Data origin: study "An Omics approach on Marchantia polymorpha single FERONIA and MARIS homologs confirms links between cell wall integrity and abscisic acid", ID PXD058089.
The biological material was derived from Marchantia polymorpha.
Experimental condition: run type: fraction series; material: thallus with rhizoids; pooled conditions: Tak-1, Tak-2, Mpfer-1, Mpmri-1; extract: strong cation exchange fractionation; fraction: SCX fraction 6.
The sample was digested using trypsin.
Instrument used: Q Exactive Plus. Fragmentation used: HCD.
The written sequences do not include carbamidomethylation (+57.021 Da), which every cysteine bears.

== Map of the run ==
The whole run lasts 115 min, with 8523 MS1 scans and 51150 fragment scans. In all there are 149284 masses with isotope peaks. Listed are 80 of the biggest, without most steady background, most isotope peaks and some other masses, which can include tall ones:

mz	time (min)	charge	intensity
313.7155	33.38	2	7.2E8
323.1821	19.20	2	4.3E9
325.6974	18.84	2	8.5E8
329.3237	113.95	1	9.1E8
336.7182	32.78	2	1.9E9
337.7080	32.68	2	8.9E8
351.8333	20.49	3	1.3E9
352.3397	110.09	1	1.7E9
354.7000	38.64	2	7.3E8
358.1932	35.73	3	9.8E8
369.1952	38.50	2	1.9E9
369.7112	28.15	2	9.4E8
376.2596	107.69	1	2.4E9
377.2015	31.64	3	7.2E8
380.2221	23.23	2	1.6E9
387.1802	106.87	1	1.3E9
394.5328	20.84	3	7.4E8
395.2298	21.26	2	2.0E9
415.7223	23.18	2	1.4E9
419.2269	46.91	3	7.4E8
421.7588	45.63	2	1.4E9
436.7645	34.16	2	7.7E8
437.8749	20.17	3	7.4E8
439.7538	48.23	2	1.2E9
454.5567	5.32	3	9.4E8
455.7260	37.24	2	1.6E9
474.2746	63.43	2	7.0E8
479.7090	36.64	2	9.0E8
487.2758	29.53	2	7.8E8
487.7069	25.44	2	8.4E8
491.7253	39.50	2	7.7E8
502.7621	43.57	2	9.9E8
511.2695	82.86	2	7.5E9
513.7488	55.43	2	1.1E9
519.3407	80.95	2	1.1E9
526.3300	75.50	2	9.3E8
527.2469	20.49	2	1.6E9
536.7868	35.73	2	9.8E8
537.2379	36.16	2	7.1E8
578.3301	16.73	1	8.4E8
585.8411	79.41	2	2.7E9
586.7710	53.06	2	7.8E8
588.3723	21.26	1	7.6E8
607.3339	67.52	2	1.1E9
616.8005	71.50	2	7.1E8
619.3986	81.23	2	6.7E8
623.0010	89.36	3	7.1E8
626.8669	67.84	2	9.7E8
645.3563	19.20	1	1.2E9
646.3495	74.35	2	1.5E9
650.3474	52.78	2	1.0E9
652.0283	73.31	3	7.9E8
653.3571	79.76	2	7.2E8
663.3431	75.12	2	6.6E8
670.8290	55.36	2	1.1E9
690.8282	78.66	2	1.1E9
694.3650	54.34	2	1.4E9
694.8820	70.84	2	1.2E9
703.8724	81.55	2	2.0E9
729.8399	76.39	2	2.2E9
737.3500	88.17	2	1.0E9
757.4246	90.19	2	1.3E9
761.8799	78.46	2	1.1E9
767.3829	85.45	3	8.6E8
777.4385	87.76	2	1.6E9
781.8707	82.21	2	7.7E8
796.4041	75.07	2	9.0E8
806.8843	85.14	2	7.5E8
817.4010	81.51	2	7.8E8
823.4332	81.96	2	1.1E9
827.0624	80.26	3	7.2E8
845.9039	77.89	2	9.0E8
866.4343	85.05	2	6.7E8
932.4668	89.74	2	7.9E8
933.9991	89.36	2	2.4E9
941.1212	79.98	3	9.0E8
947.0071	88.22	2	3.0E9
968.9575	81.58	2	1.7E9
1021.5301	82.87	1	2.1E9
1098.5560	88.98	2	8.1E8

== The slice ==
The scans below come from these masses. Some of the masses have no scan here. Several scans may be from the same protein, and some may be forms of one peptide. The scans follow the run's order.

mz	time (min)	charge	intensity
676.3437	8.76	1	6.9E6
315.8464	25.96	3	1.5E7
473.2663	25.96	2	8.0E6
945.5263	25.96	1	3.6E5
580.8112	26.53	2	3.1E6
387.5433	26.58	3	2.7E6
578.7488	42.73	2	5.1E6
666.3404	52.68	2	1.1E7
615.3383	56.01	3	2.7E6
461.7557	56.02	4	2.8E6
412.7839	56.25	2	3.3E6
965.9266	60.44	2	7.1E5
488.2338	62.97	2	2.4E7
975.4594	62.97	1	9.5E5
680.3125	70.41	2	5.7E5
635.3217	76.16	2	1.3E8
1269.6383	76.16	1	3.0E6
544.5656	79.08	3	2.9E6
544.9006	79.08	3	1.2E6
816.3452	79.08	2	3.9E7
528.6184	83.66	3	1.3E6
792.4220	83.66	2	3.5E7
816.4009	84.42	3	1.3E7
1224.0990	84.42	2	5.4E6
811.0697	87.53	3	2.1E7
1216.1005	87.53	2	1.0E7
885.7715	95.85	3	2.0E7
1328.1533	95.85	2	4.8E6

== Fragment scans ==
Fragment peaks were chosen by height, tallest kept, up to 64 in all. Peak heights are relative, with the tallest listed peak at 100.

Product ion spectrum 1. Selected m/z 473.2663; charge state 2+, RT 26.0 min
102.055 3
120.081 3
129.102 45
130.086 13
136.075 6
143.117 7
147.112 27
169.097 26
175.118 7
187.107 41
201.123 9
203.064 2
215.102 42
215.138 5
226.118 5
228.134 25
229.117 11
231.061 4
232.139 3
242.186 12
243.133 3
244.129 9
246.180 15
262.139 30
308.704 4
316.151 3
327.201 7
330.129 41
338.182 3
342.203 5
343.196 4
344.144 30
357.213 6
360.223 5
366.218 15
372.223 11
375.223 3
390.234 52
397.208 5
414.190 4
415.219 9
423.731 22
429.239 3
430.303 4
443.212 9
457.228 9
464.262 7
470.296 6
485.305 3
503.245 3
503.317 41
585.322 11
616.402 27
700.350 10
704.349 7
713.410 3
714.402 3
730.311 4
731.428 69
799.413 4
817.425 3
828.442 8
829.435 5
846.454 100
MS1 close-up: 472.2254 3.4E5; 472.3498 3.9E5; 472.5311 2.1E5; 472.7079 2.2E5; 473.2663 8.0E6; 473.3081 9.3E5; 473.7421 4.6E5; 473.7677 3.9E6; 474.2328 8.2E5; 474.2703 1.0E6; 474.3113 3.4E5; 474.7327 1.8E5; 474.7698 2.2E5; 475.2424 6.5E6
What each peak is:
  147.11 y1 +K
  262.14 y2 +D
  390.23 y3 +K
  503.32 y4 +I
  616.40 y5 +L
  308.70 y5^2+
  731.43 y6 +D
  366.22 y6^2+
  846.45 y7 +D
  423.73 y7^2+
  215.10 b2 +VD
  330.13 b3 +D
  443.21 b4 +L
  799.41 b7 +IKD
  129.10 y1-18
  130.09 y1-17
  244.13 y2-18
  372.22 y3-18
  485.31 y4-18
  713.41 y6-18
  714.40 y6-17
  357.21 y6-18^2+
  828.44 y7-18
  829.44 y7-17
  415.22 y7-17^2+
  187.11 a2
  464.26 prec-18^2+
  201.12 int(DL-28)
  203.06 int(DD-28)
  229.12 int(DL)
  231.06 int(DD)
  242.19 int(IK)
  342.20 int(DLI)
  344.14 int(DDL)
  457.23 int(DDLI)
  470.30 int(DLIK)
Peptide matches: {"VDDLIKDK": "high, 99%"}

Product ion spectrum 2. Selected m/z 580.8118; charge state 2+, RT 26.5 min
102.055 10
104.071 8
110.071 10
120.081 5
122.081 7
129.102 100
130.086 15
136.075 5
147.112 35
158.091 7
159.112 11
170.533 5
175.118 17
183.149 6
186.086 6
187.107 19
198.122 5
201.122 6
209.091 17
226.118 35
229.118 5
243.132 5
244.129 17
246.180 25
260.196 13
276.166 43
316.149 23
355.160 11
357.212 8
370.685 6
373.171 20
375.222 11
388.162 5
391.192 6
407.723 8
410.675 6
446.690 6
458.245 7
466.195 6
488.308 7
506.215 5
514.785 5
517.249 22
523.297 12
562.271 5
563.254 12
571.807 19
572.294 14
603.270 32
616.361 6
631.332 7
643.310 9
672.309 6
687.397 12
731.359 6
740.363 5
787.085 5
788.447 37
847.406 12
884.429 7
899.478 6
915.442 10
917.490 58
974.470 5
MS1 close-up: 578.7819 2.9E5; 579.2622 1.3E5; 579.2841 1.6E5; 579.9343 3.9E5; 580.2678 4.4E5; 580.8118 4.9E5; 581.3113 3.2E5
What each peak is:
  147.11 y1 +K
  246.18 y2 +V
  375.22 y3 +E
  488.31 y4 +L
  616.36 y5 +Q
  687.40 y6 +A
  788.45 y7 +T
  917.49 y8 +E
  523.30 y9^2+ +K
  244.13 b2 +DK
  373.17 b3 +E
  915.44 b8
  129.10 y1-18
  130.09 y1-17
  357.21 y3-18
  899.48 y8-18
  514.79 y9-17^2+
  226.12 b2-18
  355.16 b3-18
  571.81 prec-18^2+
  572.29 prec-17^2+
  201.12 int(EV-28)
  229.12 int(EV)
  243.13 int(LE)
  102.06 Imm-E
Peptide matches: {"DKETAQLEVK": "high, 99%"}

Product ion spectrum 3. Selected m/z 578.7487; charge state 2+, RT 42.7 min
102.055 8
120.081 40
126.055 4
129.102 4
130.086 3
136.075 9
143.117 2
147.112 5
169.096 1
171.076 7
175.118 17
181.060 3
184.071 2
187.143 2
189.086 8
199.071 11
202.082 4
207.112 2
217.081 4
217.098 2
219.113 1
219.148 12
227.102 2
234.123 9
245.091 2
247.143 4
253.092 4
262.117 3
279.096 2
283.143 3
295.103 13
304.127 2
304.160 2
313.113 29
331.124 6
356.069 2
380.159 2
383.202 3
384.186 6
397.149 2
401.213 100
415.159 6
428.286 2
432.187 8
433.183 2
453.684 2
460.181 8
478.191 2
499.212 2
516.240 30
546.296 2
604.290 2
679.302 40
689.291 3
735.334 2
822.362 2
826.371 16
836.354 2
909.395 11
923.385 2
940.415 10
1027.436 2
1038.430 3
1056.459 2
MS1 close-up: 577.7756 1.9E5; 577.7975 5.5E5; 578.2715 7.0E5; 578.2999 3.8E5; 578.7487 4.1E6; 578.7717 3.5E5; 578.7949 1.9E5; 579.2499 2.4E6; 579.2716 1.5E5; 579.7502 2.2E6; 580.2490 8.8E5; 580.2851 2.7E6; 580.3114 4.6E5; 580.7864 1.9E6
What each peak is:
  175.12 y1 +R
  304.16 y2 +E
  401.21 y3 +P
  516.24 y4 +D
  679.30 y5 +Y
  826.37 y6 +F
  940.42 y7 +N
  1027.44 y8 +S
  217.08 b2 +ES
  331.12 b3 +N
  478.19 b4 +F
  383.20 y3-18
  384.19 y3-17
  499.21 y4-17
  923.39 y7-17
  199.07 b2-18
  313.11 b3-18
  460.18 b4-18
  102.06 a1
  189.09 a2
  184.07 int(SN-18)
  202.08 int(SN)
  227.10 int(PE)
  234.12 int(NF-28)
  262.12 int(NF)
  279.10 int(YD)
  120.08 Imm-F
  136.08 Imm-Y
Peptide matches: {"ESNFYDPER": "high, 99%"}

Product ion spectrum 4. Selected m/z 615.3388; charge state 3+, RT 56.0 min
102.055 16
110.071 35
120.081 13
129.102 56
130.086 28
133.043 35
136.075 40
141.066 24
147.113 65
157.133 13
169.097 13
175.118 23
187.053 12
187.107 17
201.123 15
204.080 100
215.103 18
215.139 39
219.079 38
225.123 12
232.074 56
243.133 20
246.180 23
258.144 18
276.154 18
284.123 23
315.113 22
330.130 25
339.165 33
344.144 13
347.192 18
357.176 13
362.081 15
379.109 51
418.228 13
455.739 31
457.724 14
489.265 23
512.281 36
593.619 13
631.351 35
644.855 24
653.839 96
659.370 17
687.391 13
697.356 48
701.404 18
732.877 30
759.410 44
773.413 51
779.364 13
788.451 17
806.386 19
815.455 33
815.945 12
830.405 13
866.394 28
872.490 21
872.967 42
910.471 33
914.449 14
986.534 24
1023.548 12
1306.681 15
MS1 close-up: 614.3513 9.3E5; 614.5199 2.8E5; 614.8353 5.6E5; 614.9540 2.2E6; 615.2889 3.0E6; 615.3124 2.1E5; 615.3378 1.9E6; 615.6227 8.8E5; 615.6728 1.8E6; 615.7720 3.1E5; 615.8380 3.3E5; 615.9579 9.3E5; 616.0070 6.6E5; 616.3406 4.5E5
Against scan 2, this peptide measures about 683.39 Da heavier. The peaks in common include scan 2's y1, y2, y6 and y7.
What each peak is:
  147.11 y1 +K
  246.18 y2 +V
  687.39 y6
  788.45 y7 +T
  644.86 y11^2+
  701.40 y12^2+ +I
  815.46 y14^2+ +DL
  872.97 y15^2+ +D
  215.10 b2 +VD
  330.13 b3 +D
  129.10 y1-18
  130.09 y1-17
  910.47 b8-17
  455.74 b8-17^2+
  187.11 a2
  344.14 int(DDL)
  102.06 Imm-E
Peptide matches: {"VDDLIKDKETAQLEVK": "high, 99%"}
Likely also present: CAM[Oxidation]ASPADIHNAVAAAEK, 3+, precursor 614.95. Ions: b2 232.07, y2 276.15, y3 347.19, b3 379.11, y4 418.23, y5 489.27, y7 659.37, y8 773.41, y13 1306.68

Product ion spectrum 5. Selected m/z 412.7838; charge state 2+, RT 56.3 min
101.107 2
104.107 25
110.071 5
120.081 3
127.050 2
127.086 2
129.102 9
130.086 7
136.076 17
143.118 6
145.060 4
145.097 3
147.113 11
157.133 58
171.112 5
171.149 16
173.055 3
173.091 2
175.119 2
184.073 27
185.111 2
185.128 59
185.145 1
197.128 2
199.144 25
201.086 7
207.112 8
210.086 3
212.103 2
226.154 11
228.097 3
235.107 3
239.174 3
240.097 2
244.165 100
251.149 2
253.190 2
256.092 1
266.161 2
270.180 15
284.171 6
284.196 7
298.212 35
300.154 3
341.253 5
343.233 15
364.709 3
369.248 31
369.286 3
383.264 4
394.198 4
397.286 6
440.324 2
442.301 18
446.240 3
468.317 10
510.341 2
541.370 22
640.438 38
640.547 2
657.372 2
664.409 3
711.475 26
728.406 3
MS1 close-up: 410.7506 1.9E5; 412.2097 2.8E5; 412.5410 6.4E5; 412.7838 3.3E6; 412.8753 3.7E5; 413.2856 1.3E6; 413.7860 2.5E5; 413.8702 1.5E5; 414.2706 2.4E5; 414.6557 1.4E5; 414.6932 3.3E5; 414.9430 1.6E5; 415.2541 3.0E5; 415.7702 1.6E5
What each peak is:
  147.11 y1 +K
  244.17 y2 +P
  343.23 y3 +V
  442.30 y4 +V
  541.37 y5 +V
  640.44 y6 +V
  711.48 y7 +A
  185.13 b2 +IA
  284.20 b3 +V
  383.26 b4 +V
  129.10 y1-18
  130.09 y1-17
  226.15 y2-18
  157.13 a2
  143.12 int(AV-28)
  171.11 int(AV)
  171.15 int(VV-28)
  197.13 int(VP)
  199.14 int(VV)
  270.18 int(AVV)
  298.21 int(VVV)
  369.25 int(AVVV)
  101.11 Imm-K
Peptide matches: {"IAVVVVPK": "high, 99%"}

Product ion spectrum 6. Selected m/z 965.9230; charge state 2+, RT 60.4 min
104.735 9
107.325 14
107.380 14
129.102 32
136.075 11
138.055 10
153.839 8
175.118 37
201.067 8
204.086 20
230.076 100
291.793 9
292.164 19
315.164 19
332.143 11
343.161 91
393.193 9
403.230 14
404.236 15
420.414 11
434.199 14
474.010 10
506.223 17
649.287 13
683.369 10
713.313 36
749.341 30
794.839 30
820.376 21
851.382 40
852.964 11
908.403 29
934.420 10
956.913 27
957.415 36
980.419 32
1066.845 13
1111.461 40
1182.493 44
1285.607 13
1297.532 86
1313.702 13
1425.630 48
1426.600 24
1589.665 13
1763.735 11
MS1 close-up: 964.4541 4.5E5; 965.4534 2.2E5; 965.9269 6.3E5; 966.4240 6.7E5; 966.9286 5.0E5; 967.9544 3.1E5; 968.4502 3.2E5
What each peak is:
  175.12 y1 +R
  434.20 y4 +SGD
  649.29 y6 +SQ
  851.38 y8 +TT
  980.42 y9 +E
  1111.46 y10 +M
  1182.49 y11 +A
  1297.53 y12 +D
  1425.63 y13 +K
  713.31 y13^2+
  794.84 y14^2+ +Y
  908.40 y16^2+ +NL
  230.08 b2 +DN
  343.16 b3 +L
  506.22 b4 +Y
  749.34 b6 +KD
  820.38 b7 +A
  315.16 a3
  956.91 prec-18^2+
  957.42 prec-17^2+
  292.16 int(YK)
  332.14 int(ETT)
  136.08 Imm-Y
Peptide matches: {"DNLYKDAMETTSQSGDR": "high, 99%"}

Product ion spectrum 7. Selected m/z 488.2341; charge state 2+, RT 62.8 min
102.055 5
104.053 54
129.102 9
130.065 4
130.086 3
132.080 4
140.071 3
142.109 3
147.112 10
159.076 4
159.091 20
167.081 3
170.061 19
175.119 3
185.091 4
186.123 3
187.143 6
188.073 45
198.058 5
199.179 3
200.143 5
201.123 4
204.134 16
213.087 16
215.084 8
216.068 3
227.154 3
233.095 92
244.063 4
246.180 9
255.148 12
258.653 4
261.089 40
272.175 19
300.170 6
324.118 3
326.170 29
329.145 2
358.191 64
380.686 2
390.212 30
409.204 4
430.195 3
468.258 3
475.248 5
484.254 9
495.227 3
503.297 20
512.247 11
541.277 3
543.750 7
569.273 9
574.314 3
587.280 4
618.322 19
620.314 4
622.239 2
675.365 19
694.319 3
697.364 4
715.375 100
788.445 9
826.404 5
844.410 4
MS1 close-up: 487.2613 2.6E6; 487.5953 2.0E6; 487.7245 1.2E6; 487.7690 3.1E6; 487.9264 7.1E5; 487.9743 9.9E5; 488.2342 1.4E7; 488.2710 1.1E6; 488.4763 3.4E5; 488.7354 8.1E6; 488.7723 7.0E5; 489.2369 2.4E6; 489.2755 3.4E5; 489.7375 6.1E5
What each peak is:
  147.11 y1 +K
  204.13 y2 +G
  390.21 y3 +W
  503.30 y4 +L
  618.32 y5 +D
  715.38 y6 +P
  358.19 y6^2+
  844.41 y7 +E
  261.09 b2 +ME
  129.10 y1-18
  130.09 y1-17
  186.12 y2-18
  697.36 y6-18
  826.40 y7-18
  233.10 a2
  185.09 int(PD-28)
  213.09 int(PD)
  272.18 int(LW-28)
  300.17 int(LW)
  326.17 int(PDL)
  512.25 int(PDLW)
  569.27 int(PDLWG)
  102.06 Imm-E
  104.05 Imm-M
  159.09 Imm-W
Peptide matches: {"MEPDLWGK": "high, 99%"}

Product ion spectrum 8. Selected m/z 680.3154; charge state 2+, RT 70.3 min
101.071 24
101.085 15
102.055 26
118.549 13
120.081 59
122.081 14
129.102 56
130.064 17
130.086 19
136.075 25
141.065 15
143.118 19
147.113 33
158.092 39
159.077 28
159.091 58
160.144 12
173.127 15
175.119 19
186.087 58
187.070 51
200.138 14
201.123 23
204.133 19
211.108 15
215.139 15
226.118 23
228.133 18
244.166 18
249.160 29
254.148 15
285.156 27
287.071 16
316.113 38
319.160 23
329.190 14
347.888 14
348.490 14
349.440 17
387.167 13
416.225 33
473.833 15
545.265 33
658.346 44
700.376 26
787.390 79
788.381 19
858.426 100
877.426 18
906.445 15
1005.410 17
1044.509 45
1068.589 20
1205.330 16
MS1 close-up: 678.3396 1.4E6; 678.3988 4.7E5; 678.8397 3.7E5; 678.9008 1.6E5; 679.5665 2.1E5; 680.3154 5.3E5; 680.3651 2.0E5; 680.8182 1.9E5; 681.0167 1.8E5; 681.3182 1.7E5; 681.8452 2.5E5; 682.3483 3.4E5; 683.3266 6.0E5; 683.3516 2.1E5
What each peak is:
  175.12 y1 +R
  329.19 y3 +GP
  416.23 y4 +S
  545.27 y5 +E
  658.35 y6 +L
  787.39 y7 +E
  858.43 y8 +A
  1044.51 y9 +W
  187.07 b2 +AD
  316.11 b3 +E
  158.09 y1-17
  159.08 a2
  387.17 int(EWA)
  102.06 Imm-E
  159.09 Imm-W
Peptide matches: {"ADEWAELESGPR": "high, 99%"}

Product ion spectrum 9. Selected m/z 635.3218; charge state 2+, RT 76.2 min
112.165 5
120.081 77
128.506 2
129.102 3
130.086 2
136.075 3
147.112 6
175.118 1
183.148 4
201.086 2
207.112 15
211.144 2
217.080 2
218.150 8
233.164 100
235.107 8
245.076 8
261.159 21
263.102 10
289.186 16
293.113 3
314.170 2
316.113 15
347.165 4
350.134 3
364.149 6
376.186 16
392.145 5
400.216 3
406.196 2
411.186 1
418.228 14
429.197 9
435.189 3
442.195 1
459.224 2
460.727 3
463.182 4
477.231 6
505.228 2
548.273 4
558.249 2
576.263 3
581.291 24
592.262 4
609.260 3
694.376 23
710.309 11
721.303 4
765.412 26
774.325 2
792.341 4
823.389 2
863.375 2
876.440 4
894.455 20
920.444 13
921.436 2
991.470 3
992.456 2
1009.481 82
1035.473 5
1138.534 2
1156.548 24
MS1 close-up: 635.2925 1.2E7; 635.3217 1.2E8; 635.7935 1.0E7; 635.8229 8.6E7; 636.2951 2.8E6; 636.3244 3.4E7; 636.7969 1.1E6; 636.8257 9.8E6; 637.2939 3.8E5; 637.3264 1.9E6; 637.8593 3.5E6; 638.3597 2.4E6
What each peak is:
  147.11 y1 +K
  218.15 y2 +A
  289.19 y3 +A
  418.23 y4 +E
  581.29 y5 +Y
  694.38 y6 +L
  765.41 y7 +A
  894.46 y8 +E
  1009.48 y9 +D
  1156.55 y10 +F
  261.16 b2 +LF
  376.19 b3 +D
  505.23 b4 +E
  576.26 b5 +A
  129.10 y1-18
  130.09 y1-17
  400.22 y4-18
  876.44 y8-18
  991.47 y9-18
  992.46 y9-17
  1138.53 y10-18
  558.25 b5-18
  233.16 a2
  477.23 a4
  548.27 a5
  201.09 int(EA)
  217.08 int(DE-28)
  245.08 int(DE)
  263.10 int(FD)
  293.11 int(YE)
  314.17 int(EAL)
  316.11 int(DEA)
  364.15 int(YEA)
  392.15 int(FDE)
  406.20 int(LYE)
  429.20 int(DEAL)
  435.19 int(YEAA)
  463.18 int(FDEA)
  120.08 Imm-F
  136.08 Imm-Y
Peptide matches: {"LFDEALYEAAK": "high, 99%"}
Likely also present: SFDPITFDGDR, 2+, precursor 635.29. Ions: y1 175.12, b2 235.11, y3 347.17, b3 350.13, y5 609.26, y6 710.31, y7 823.39, y8 920.44, y9 1035.47

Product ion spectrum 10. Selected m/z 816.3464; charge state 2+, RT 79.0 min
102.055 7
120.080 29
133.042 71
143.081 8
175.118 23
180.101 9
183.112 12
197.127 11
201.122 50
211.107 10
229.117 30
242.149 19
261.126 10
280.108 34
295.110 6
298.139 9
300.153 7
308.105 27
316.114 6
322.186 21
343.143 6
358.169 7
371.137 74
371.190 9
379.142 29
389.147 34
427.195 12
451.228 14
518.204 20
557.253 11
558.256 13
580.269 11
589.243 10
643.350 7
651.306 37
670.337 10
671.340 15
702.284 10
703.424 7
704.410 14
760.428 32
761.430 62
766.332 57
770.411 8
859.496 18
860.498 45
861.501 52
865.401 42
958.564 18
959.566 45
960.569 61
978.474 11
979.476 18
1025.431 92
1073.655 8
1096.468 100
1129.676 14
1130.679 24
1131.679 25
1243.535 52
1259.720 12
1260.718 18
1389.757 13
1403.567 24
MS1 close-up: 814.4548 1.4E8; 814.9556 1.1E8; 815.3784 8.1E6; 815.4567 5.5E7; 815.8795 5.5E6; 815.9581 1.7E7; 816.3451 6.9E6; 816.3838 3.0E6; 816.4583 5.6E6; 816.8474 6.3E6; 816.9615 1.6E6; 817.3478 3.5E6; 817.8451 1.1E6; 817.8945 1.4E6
What each peak is:
  175.12 y1 +R
  322.19 y2 +F
  451.23 y3 +E
  580.27 y4 +E
  651.31 y5 +A
  766.33 y6 +D
  865.40 y7 +V
  1025.43 y8 +C
  1096.47 y9 +A
  1243.54 y10 +F
  1403.57 y11 +C
  702.28 y11^2+
  229.12 b2 +EV
  389.15 b3 +C
  211.11 b2-18
  371.14 b3-18
  518.20 b4-18
  589.24 b5-18
  102.06 a1
  201.12 a2
  280.11 int(CF-28)
  308.11 int(CF)
  316.11 int(DAE)
  379.14 int(CFA)
  120.08 Imm-F
  133.04 Imm-C(cam)
Peptide matches: {"EVCFACVDAEEFR": "high, 99%"}

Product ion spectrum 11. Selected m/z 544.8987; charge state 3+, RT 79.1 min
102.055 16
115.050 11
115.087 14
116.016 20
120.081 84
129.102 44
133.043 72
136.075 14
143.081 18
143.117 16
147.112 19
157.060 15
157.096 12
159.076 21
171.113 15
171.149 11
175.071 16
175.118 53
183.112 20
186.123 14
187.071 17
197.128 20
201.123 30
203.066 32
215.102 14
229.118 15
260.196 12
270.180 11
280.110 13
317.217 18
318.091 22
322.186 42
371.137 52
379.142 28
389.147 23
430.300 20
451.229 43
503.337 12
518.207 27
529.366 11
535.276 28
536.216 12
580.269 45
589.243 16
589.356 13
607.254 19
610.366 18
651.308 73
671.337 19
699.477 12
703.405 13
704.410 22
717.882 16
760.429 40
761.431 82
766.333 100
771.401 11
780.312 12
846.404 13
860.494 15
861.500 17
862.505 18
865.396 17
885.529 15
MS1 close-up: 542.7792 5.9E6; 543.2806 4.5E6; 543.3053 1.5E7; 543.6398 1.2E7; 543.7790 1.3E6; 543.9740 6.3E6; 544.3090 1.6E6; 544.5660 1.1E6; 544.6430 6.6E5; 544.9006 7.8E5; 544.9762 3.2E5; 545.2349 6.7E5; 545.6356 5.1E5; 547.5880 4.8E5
What each peak is:
  175.12 y1 +R
  322.19 y2 +F
  451.23 y3 +E
  580.27 y4 +E
  651.31 y5 +A
  766.33 y6 +D
  865.40 y7 +V
  229.12 b2 +EV
  389.15 b3 +C
  536.22 b4 +F
  607.25 b5 +A
  371.14 b3-18
  518.21 b4-18
  589.24 b5-18
  102.06 a1
  201.12 a2
  159.08 int(DA-28)
  187.07 int(DA)
  215.10 int(VD)
  379.14 int(CFA)
  120.08 Imm-F
  133.04 Imm-C(cam)
Peptide matches: {"EVCFACVDAEEFR with an M+1 precursor": "high, 99%"}

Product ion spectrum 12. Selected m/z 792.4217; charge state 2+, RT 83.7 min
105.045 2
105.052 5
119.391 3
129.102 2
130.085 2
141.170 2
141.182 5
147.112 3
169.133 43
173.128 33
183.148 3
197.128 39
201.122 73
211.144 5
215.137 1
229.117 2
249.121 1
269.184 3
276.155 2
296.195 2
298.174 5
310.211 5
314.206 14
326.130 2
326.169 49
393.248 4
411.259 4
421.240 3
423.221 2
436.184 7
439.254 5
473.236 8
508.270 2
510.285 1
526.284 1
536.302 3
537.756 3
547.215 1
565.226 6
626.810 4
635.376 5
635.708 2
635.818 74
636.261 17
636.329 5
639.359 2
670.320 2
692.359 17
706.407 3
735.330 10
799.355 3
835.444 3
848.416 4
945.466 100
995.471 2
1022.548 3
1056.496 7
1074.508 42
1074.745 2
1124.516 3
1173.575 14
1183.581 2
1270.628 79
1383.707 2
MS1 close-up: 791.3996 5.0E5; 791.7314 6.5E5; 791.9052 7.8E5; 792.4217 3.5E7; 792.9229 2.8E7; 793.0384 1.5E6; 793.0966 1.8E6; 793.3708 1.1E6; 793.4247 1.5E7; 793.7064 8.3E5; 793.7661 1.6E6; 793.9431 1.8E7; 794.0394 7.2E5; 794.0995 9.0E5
What each peak is:
  147.11 y1 +K
  276.16 y2 +E
  436.18 y3 +C
  565.23 y4 +E
  636.26 y5 +A
  735.33 y6 +V
  848.42 y7 +L
  945.47 y8 +P
  473.24 y8^2+
  1074.51 y9 +E
  537.76 y9^2+
  1173.58 y10 +V
  1270.63 y11 +P
  635.82 y11^2+
  1383.71 y12 +L
  692.36 y12^2+
  201.12 b2 +SL
  314.21 b3 +L
  411.26 b4 +P
  129.10 y1-18
  130.09 y1-17
  547.22 y4-18
  1056.50 y9-18
  626.81 y11-18^2+
  296.20 b3-18
  393.25 b4-18
  173.13 a2
  169.13 int(PV-28)
  183.15 int(LP-28)
  197.13 int(PV)
  211.14 int(LP)
  229.12 int(VE)
  310.21 int(LPV)
  326.17 int(PVE)
  423.22 int(PVEP)
  439.25 int(LPVE)
  536.30 int(PVEPL)
  635.38 int(PVEPLV)
  670.32 int(PLVAEC)
Peptide matches: {"SLLPVEPLVAECEK": "high, 99%"}

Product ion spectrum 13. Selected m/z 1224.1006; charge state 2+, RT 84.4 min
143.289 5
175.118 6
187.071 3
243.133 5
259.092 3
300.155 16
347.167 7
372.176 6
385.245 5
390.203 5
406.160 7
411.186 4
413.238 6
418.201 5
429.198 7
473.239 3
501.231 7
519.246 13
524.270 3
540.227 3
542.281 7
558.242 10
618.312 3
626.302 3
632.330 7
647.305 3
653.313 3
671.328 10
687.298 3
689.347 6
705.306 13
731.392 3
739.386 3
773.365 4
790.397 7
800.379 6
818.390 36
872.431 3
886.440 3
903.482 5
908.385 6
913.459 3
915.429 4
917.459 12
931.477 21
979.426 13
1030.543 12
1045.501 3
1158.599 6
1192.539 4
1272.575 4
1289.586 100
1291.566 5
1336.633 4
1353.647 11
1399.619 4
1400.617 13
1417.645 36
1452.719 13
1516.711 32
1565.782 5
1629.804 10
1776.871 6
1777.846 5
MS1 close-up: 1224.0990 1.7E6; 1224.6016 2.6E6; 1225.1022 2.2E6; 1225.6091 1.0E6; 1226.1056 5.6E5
What each peak is:
  175.12 y1 +R
  347.17 y3 +GD
  418.20 y4 +A
  519.25 y5 +T
  647.31 y6 +Q
  908.39 y8 +NM[Oxidation]
  979.43 y9 +A
  1192.54 y11 +NV
  1289.59 y12 +P
  1417.65 y13 +Q
  1516.71 y14 +V
  1629.80 y15 +I
  1776.87 y16 +F
  300.16 b3 +LGE
  413.24 b4 +I
  542.28 b5 +E
  671.33 b6 +E
  818.39 b7 +F
  931.48 b8 +I
  1030.54 b9 +V
  1158.60 b10 +Q
  915.43 y9-64
  1272.58 y12-17
  1353.65 y13-64
  1399.62 y13-18
  1400.62 y13-17
  1452.72 y14-64
  524.27 b5-18
  653.31 b6-18
  800.38 b7-18
  913.46 b8-18
  385.25 a4
  790.40 a7
  903.48 a8
  187.07 int(GE)
  243.13 int(EI)
  259.09 int(EE)
  372.18 int(EIE)
  390.20 int(EFI)
  406.16 int(EEF)
  429.20 int(GEIE)
Peptide matches: {"LGEIEEFIVQPNVANM[Oxidation]QTAGDR": "high, 99%"}

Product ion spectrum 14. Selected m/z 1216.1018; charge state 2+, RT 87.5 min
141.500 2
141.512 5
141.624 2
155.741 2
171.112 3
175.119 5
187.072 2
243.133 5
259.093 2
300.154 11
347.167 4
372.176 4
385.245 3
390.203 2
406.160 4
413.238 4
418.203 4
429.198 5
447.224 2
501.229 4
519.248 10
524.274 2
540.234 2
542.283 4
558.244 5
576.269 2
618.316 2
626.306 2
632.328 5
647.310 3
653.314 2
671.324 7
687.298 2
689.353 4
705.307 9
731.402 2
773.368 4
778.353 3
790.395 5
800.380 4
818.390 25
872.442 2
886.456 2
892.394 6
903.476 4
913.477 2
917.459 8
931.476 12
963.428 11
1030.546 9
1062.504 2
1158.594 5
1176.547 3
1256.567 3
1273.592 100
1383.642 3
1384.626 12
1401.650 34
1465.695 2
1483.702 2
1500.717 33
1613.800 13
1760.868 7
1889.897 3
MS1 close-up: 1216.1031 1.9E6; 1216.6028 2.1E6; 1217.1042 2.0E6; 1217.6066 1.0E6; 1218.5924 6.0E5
Compared with scan 13, this peptide measures about 16.00 Da lighter. Recurring here: scan 13's b8, b9, b10, y1, y3, y4, y5 and y6. Moved by the same mass: scan 13's y8 to 892.39, y9 to 963.43, y11 to 1176.55, y12 to 1273.59, y13 to 1401.65.
What each peak is:
  175.12 y1 +R
  347.17 y3 +GD
  418.20 y4 +A
  519.25 y5 +T
  647.31 y6 +Q
  778.35 y7 +M
  892.39 y8 +N
  963.43 y9 +A
  1062.50 y10 +V
  1176.55 y11 +N
  1273.59 y12 +P
  1401.65 y13 +Q
  1500.72 y14 +V
  1613.80 y15 +I
  1760.87 y16 +F
  1889.90 y17 +E
  171.11 b2 +LG
  300.15 b3 +E
  413.24 b4 +I
  542.28 b5 +E
  671.32 b6 +E
  818.39 b7 +F
  931.48 b8 +I
  1030.55 b9 +V
  1158.59 b10 +Q
  1256.57 y12-17
  1383.64 y13-18
  1384.63 y13-17
  1483.70 y14-17
  524.27 b5-18
  653.31 b6-18
  800.38 b7-18
  385.25 a4
  790.40 a7
  903.48 a8
  187.07 int(GE)
  243.13 int(EI)
  259.09 int(EE)
  372.18 int(EIE)
  390.20 int(EFI)
  406.16 int(EEF)
  429.20 int(GEIE)
Peptide matches: {"LGEIEEFIVQPNVANMQTAGDR": "high, 99%"}

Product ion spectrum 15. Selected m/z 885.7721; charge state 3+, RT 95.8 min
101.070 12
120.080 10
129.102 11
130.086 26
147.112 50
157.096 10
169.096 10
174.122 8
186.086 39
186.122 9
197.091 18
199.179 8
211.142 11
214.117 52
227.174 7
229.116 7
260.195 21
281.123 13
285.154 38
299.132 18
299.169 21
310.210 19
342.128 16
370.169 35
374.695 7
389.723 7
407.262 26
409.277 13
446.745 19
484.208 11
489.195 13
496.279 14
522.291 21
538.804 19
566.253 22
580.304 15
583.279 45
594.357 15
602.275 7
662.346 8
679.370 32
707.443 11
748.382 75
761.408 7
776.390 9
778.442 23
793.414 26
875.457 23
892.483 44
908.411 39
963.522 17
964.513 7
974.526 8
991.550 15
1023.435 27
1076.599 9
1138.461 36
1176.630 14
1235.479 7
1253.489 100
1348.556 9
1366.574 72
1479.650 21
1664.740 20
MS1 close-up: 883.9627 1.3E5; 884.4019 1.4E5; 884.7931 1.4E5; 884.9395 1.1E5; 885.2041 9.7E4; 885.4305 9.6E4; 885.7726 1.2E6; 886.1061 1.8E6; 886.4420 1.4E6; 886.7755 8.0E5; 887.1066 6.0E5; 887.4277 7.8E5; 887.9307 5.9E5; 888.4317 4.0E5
What each peak is:
  147.11 y1 +K
  260.20 y2 +I
  407.26 y3 +F
  522.29 y4 +D
  748.38 y6 +PE
  374.70 y6^2+
  908.41 y7 +C
  1023.44 y8 +D
  1138.46 y9 +D
  1253.49 y10 +D
  1366.57 y11 +L
  1479.65 y12 +L
  1664.74 y14 +GQ
  214.12 b2 +VN
  583.28 b6
  793.41 b8 +PL
  892.48 b9 +V
  991.55 b10 +V
  1176.63 b12 +GQ
  129.10 y1-18
  130.09 y1-17
  1235.48 y10-18
  1348.56 y11-18
  197.09 b2-17
  566.25 b6-17
  776.39 b8-17
  875.46 b9-17
  974.53 b10-17
  186.12 a2
  157.10 int(VG)
  169.10 int(AP)
  186.09 int(NA)
  199.18 int(LL-28)
  211.14 int(PL)
  227.17 int(LL)
  229.12 int(LD)
  281.12 int(NPS-18)
  285.15 int(VGQ)
  299.13 int(NPS)
  299.17 int(GQL)
  310.21 int(PLV)
  342.13 int(PED)
  370.17 int(PSNA)
  409.28 int(PLVV)
  489.20 int(PEDF)
  580.30 int(PSNAPL)
  594.36 int(PLVVGQ)
  602.28 int(PEDFI)
  101.07 Imm-Q
  120.08 Imm-F
Peptide matches: {"VNPSNAPLVVGQLLDDDCPEDFIK": "high, 99%"}

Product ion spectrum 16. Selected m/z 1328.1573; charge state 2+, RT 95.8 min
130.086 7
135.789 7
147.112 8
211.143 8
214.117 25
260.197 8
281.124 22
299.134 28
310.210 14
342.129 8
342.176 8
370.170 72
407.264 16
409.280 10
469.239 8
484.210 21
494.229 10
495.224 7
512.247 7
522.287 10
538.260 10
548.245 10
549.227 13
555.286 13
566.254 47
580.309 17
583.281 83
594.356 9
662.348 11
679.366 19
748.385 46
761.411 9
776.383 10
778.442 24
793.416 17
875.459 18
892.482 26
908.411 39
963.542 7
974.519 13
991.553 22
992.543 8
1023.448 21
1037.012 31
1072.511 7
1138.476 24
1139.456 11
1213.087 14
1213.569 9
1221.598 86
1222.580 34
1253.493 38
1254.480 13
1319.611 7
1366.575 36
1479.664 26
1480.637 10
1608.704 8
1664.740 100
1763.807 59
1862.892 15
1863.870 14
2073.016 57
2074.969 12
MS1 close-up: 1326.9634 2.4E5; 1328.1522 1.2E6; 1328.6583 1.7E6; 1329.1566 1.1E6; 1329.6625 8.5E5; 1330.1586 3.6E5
Same neutral mass as scan 15, in a different charge state and at about the same time. Recurring here: that scan's y6, y7, y8, y9, y10, y11, y12 and y14.
What each peak is:
  147.11 y1 +K
  260.20 y2 +I
  407.26 y3 +F
  522.29 y4 +D
  748.39 y6 +PE
  908.41 y7 +C
  1023.45 y8 +D
  1138.48 y9 +D
  1253.49 y10 +D
  1366.58 y11 +L
  1479.66 y12 +L
  1664.74 y14 +GQ
  1763.81 y15 +V
  1862.89 y16 +V
  2073.02 y18 +PL
  1037.01 y18^2+
  1221.60 y22^2+
  214.12 b2 +VN
  512.25 b5 +PSN
  583.28 b6 +A
  793.42 b8 +PL
  892.48 b9 +V
  991.55 b10 +V
  130.09 y1-17
  1213.09 y22-17^2+
  494.23 b5-18
  495.22 b5-17
  566.25 b6-17
  776.38 b8-17
  875.46 b9-17
  974.52 b10-17
  555.29 a6
  211.14 int(PL)
  281.12 int(NPS-18)
  299.13 int(NPS)
  310.21 int(PLV)
  342.13 int(PED)
  370.17 int(PSNA)
  409.28 int(PLVV)
  580.31 int(PSNAPL)
  594.36 int(PLVVGQ)
Peptide matches: {"VNPSNAPLVVGQLLDDDCPEDFIK": "high, 99%"}

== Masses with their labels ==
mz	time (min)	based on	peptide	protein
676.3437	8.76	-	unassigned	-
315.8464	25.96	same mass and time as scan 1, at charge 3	VDDLIKDK	Clathrin heavy chain (A0A176VTJ1)
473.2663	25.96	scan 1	VDDLIKDK	Clathrin heavy chain (A0A176VTJ1)
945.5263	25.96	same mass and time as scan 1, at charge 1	VDDLIKDK	Clathrin heavy chain (A0A176VTJ1)
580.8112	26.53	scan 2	DKETAQLEVK	Clathrin heavy chain (A0A176VTJ1)
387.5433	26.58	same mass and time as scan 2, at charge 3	DKETAQLEVK	Clathrin heavy chain (A0A176VTJ1)
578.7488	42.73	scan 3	ESNFYDPER	Clathrin heavy chain (A0A176VTJ1)
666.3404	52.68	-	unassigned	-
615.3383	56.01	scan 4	VDDLIKDKETAQLEVK	Clathrin heavy chain (A0A176VTJ1)
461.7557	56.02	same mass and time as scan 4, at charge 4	VDDLIKDKETAQLEVK	Clathrin heavy chain (A0A176VTJ1)
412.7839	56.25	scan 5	IAVVVVPK	SPRY domain-containing protein (A0A176WAG5)
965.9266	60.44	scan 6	DNLYKDAMETTSQSGDR	Clathrin heavy chain (A0A176VTJ1)
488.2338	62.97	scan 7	MEPDLWGK	Clathrin heavy chain (A0A176VTJ1)
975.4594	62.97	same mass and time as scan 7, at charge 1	MEPDLWGK	Clathrin heavy chain (A0A176VTJ1)
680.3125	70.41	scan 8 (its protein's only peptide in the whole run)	ADEWAELESGPR	Uncharacterized protein (A0A176VDG9) (rests on one peptide)
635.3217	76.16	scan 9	LFDEALYEAAK	Clathrin heavy chain (A0A176VTJ1)
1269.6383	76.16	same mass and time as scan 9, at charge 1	LFDEALYEAAK	Clathrin heavy chain (A0A176VTJ1)
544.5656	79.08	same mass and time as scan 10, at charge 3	EVCFACVDAEEFR	Clathrin heavy chain (A0A176VTJ1)
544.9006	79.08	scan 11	EVCFACVDAEEFR with an M+1 precursor	Clathrin heavy chain (A0A176VTJ1)
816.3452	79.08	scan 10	EVCFACVDAEEFR	Clathrin heavy chain (A0A176VTJ1)
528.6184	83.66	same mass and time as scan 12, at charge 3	SLLPVEPLVAECEK	Clathrin heavy chain (A0A176VTJ1)
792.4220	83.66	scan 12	SLLPVEPLVAECEK	Clathrin heavy chain (A0A176VTJ1)
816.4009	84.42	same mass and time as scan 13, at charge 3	LGEIEEFIVQPNVANM[Oxidation]QTAGDR	Clathrin heavy chain (A0A176VTJ1)
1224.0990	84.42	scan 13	LGEIEEFIVQPNVANM[Oxidation]QTAGDR	Clathrin heavy chain (A0A176VTJ1)
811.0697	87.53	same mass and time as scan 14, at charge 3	LGEIEEFIVQPNVANMQTAGDR	Clathrin heavy chain (A0A176VTJ1)
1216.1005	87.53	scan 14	LGEIEEFIVQPNVANMQTAGDR	Clathrin heavy chain (A0A176VTJ1)
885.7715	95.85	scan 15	VNPSNAPLVVGQLLDDDCPEDFIK	Clathrin heavy chain (A0A176VTJ1)
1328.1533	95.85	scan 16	VNPSNAPLVVGQLLDDDCPEDFIK	Clathrin heavy chain (A0A176VTJ1)

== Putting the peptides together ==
- Scans 1, 2, 3, 4, 6, 7, 9, 10, 11, 12, 13, 14, 15 and 16: 11 peptides of Clathrin heavy chain (AXG93_2402s1260, A0A176VTJ1). These scans cover residues 764-772, 821-844, 852-865, 965-972, 1197-1229, 1269-1281, 1545-1561 and 1624-1639 of its 1702 residues.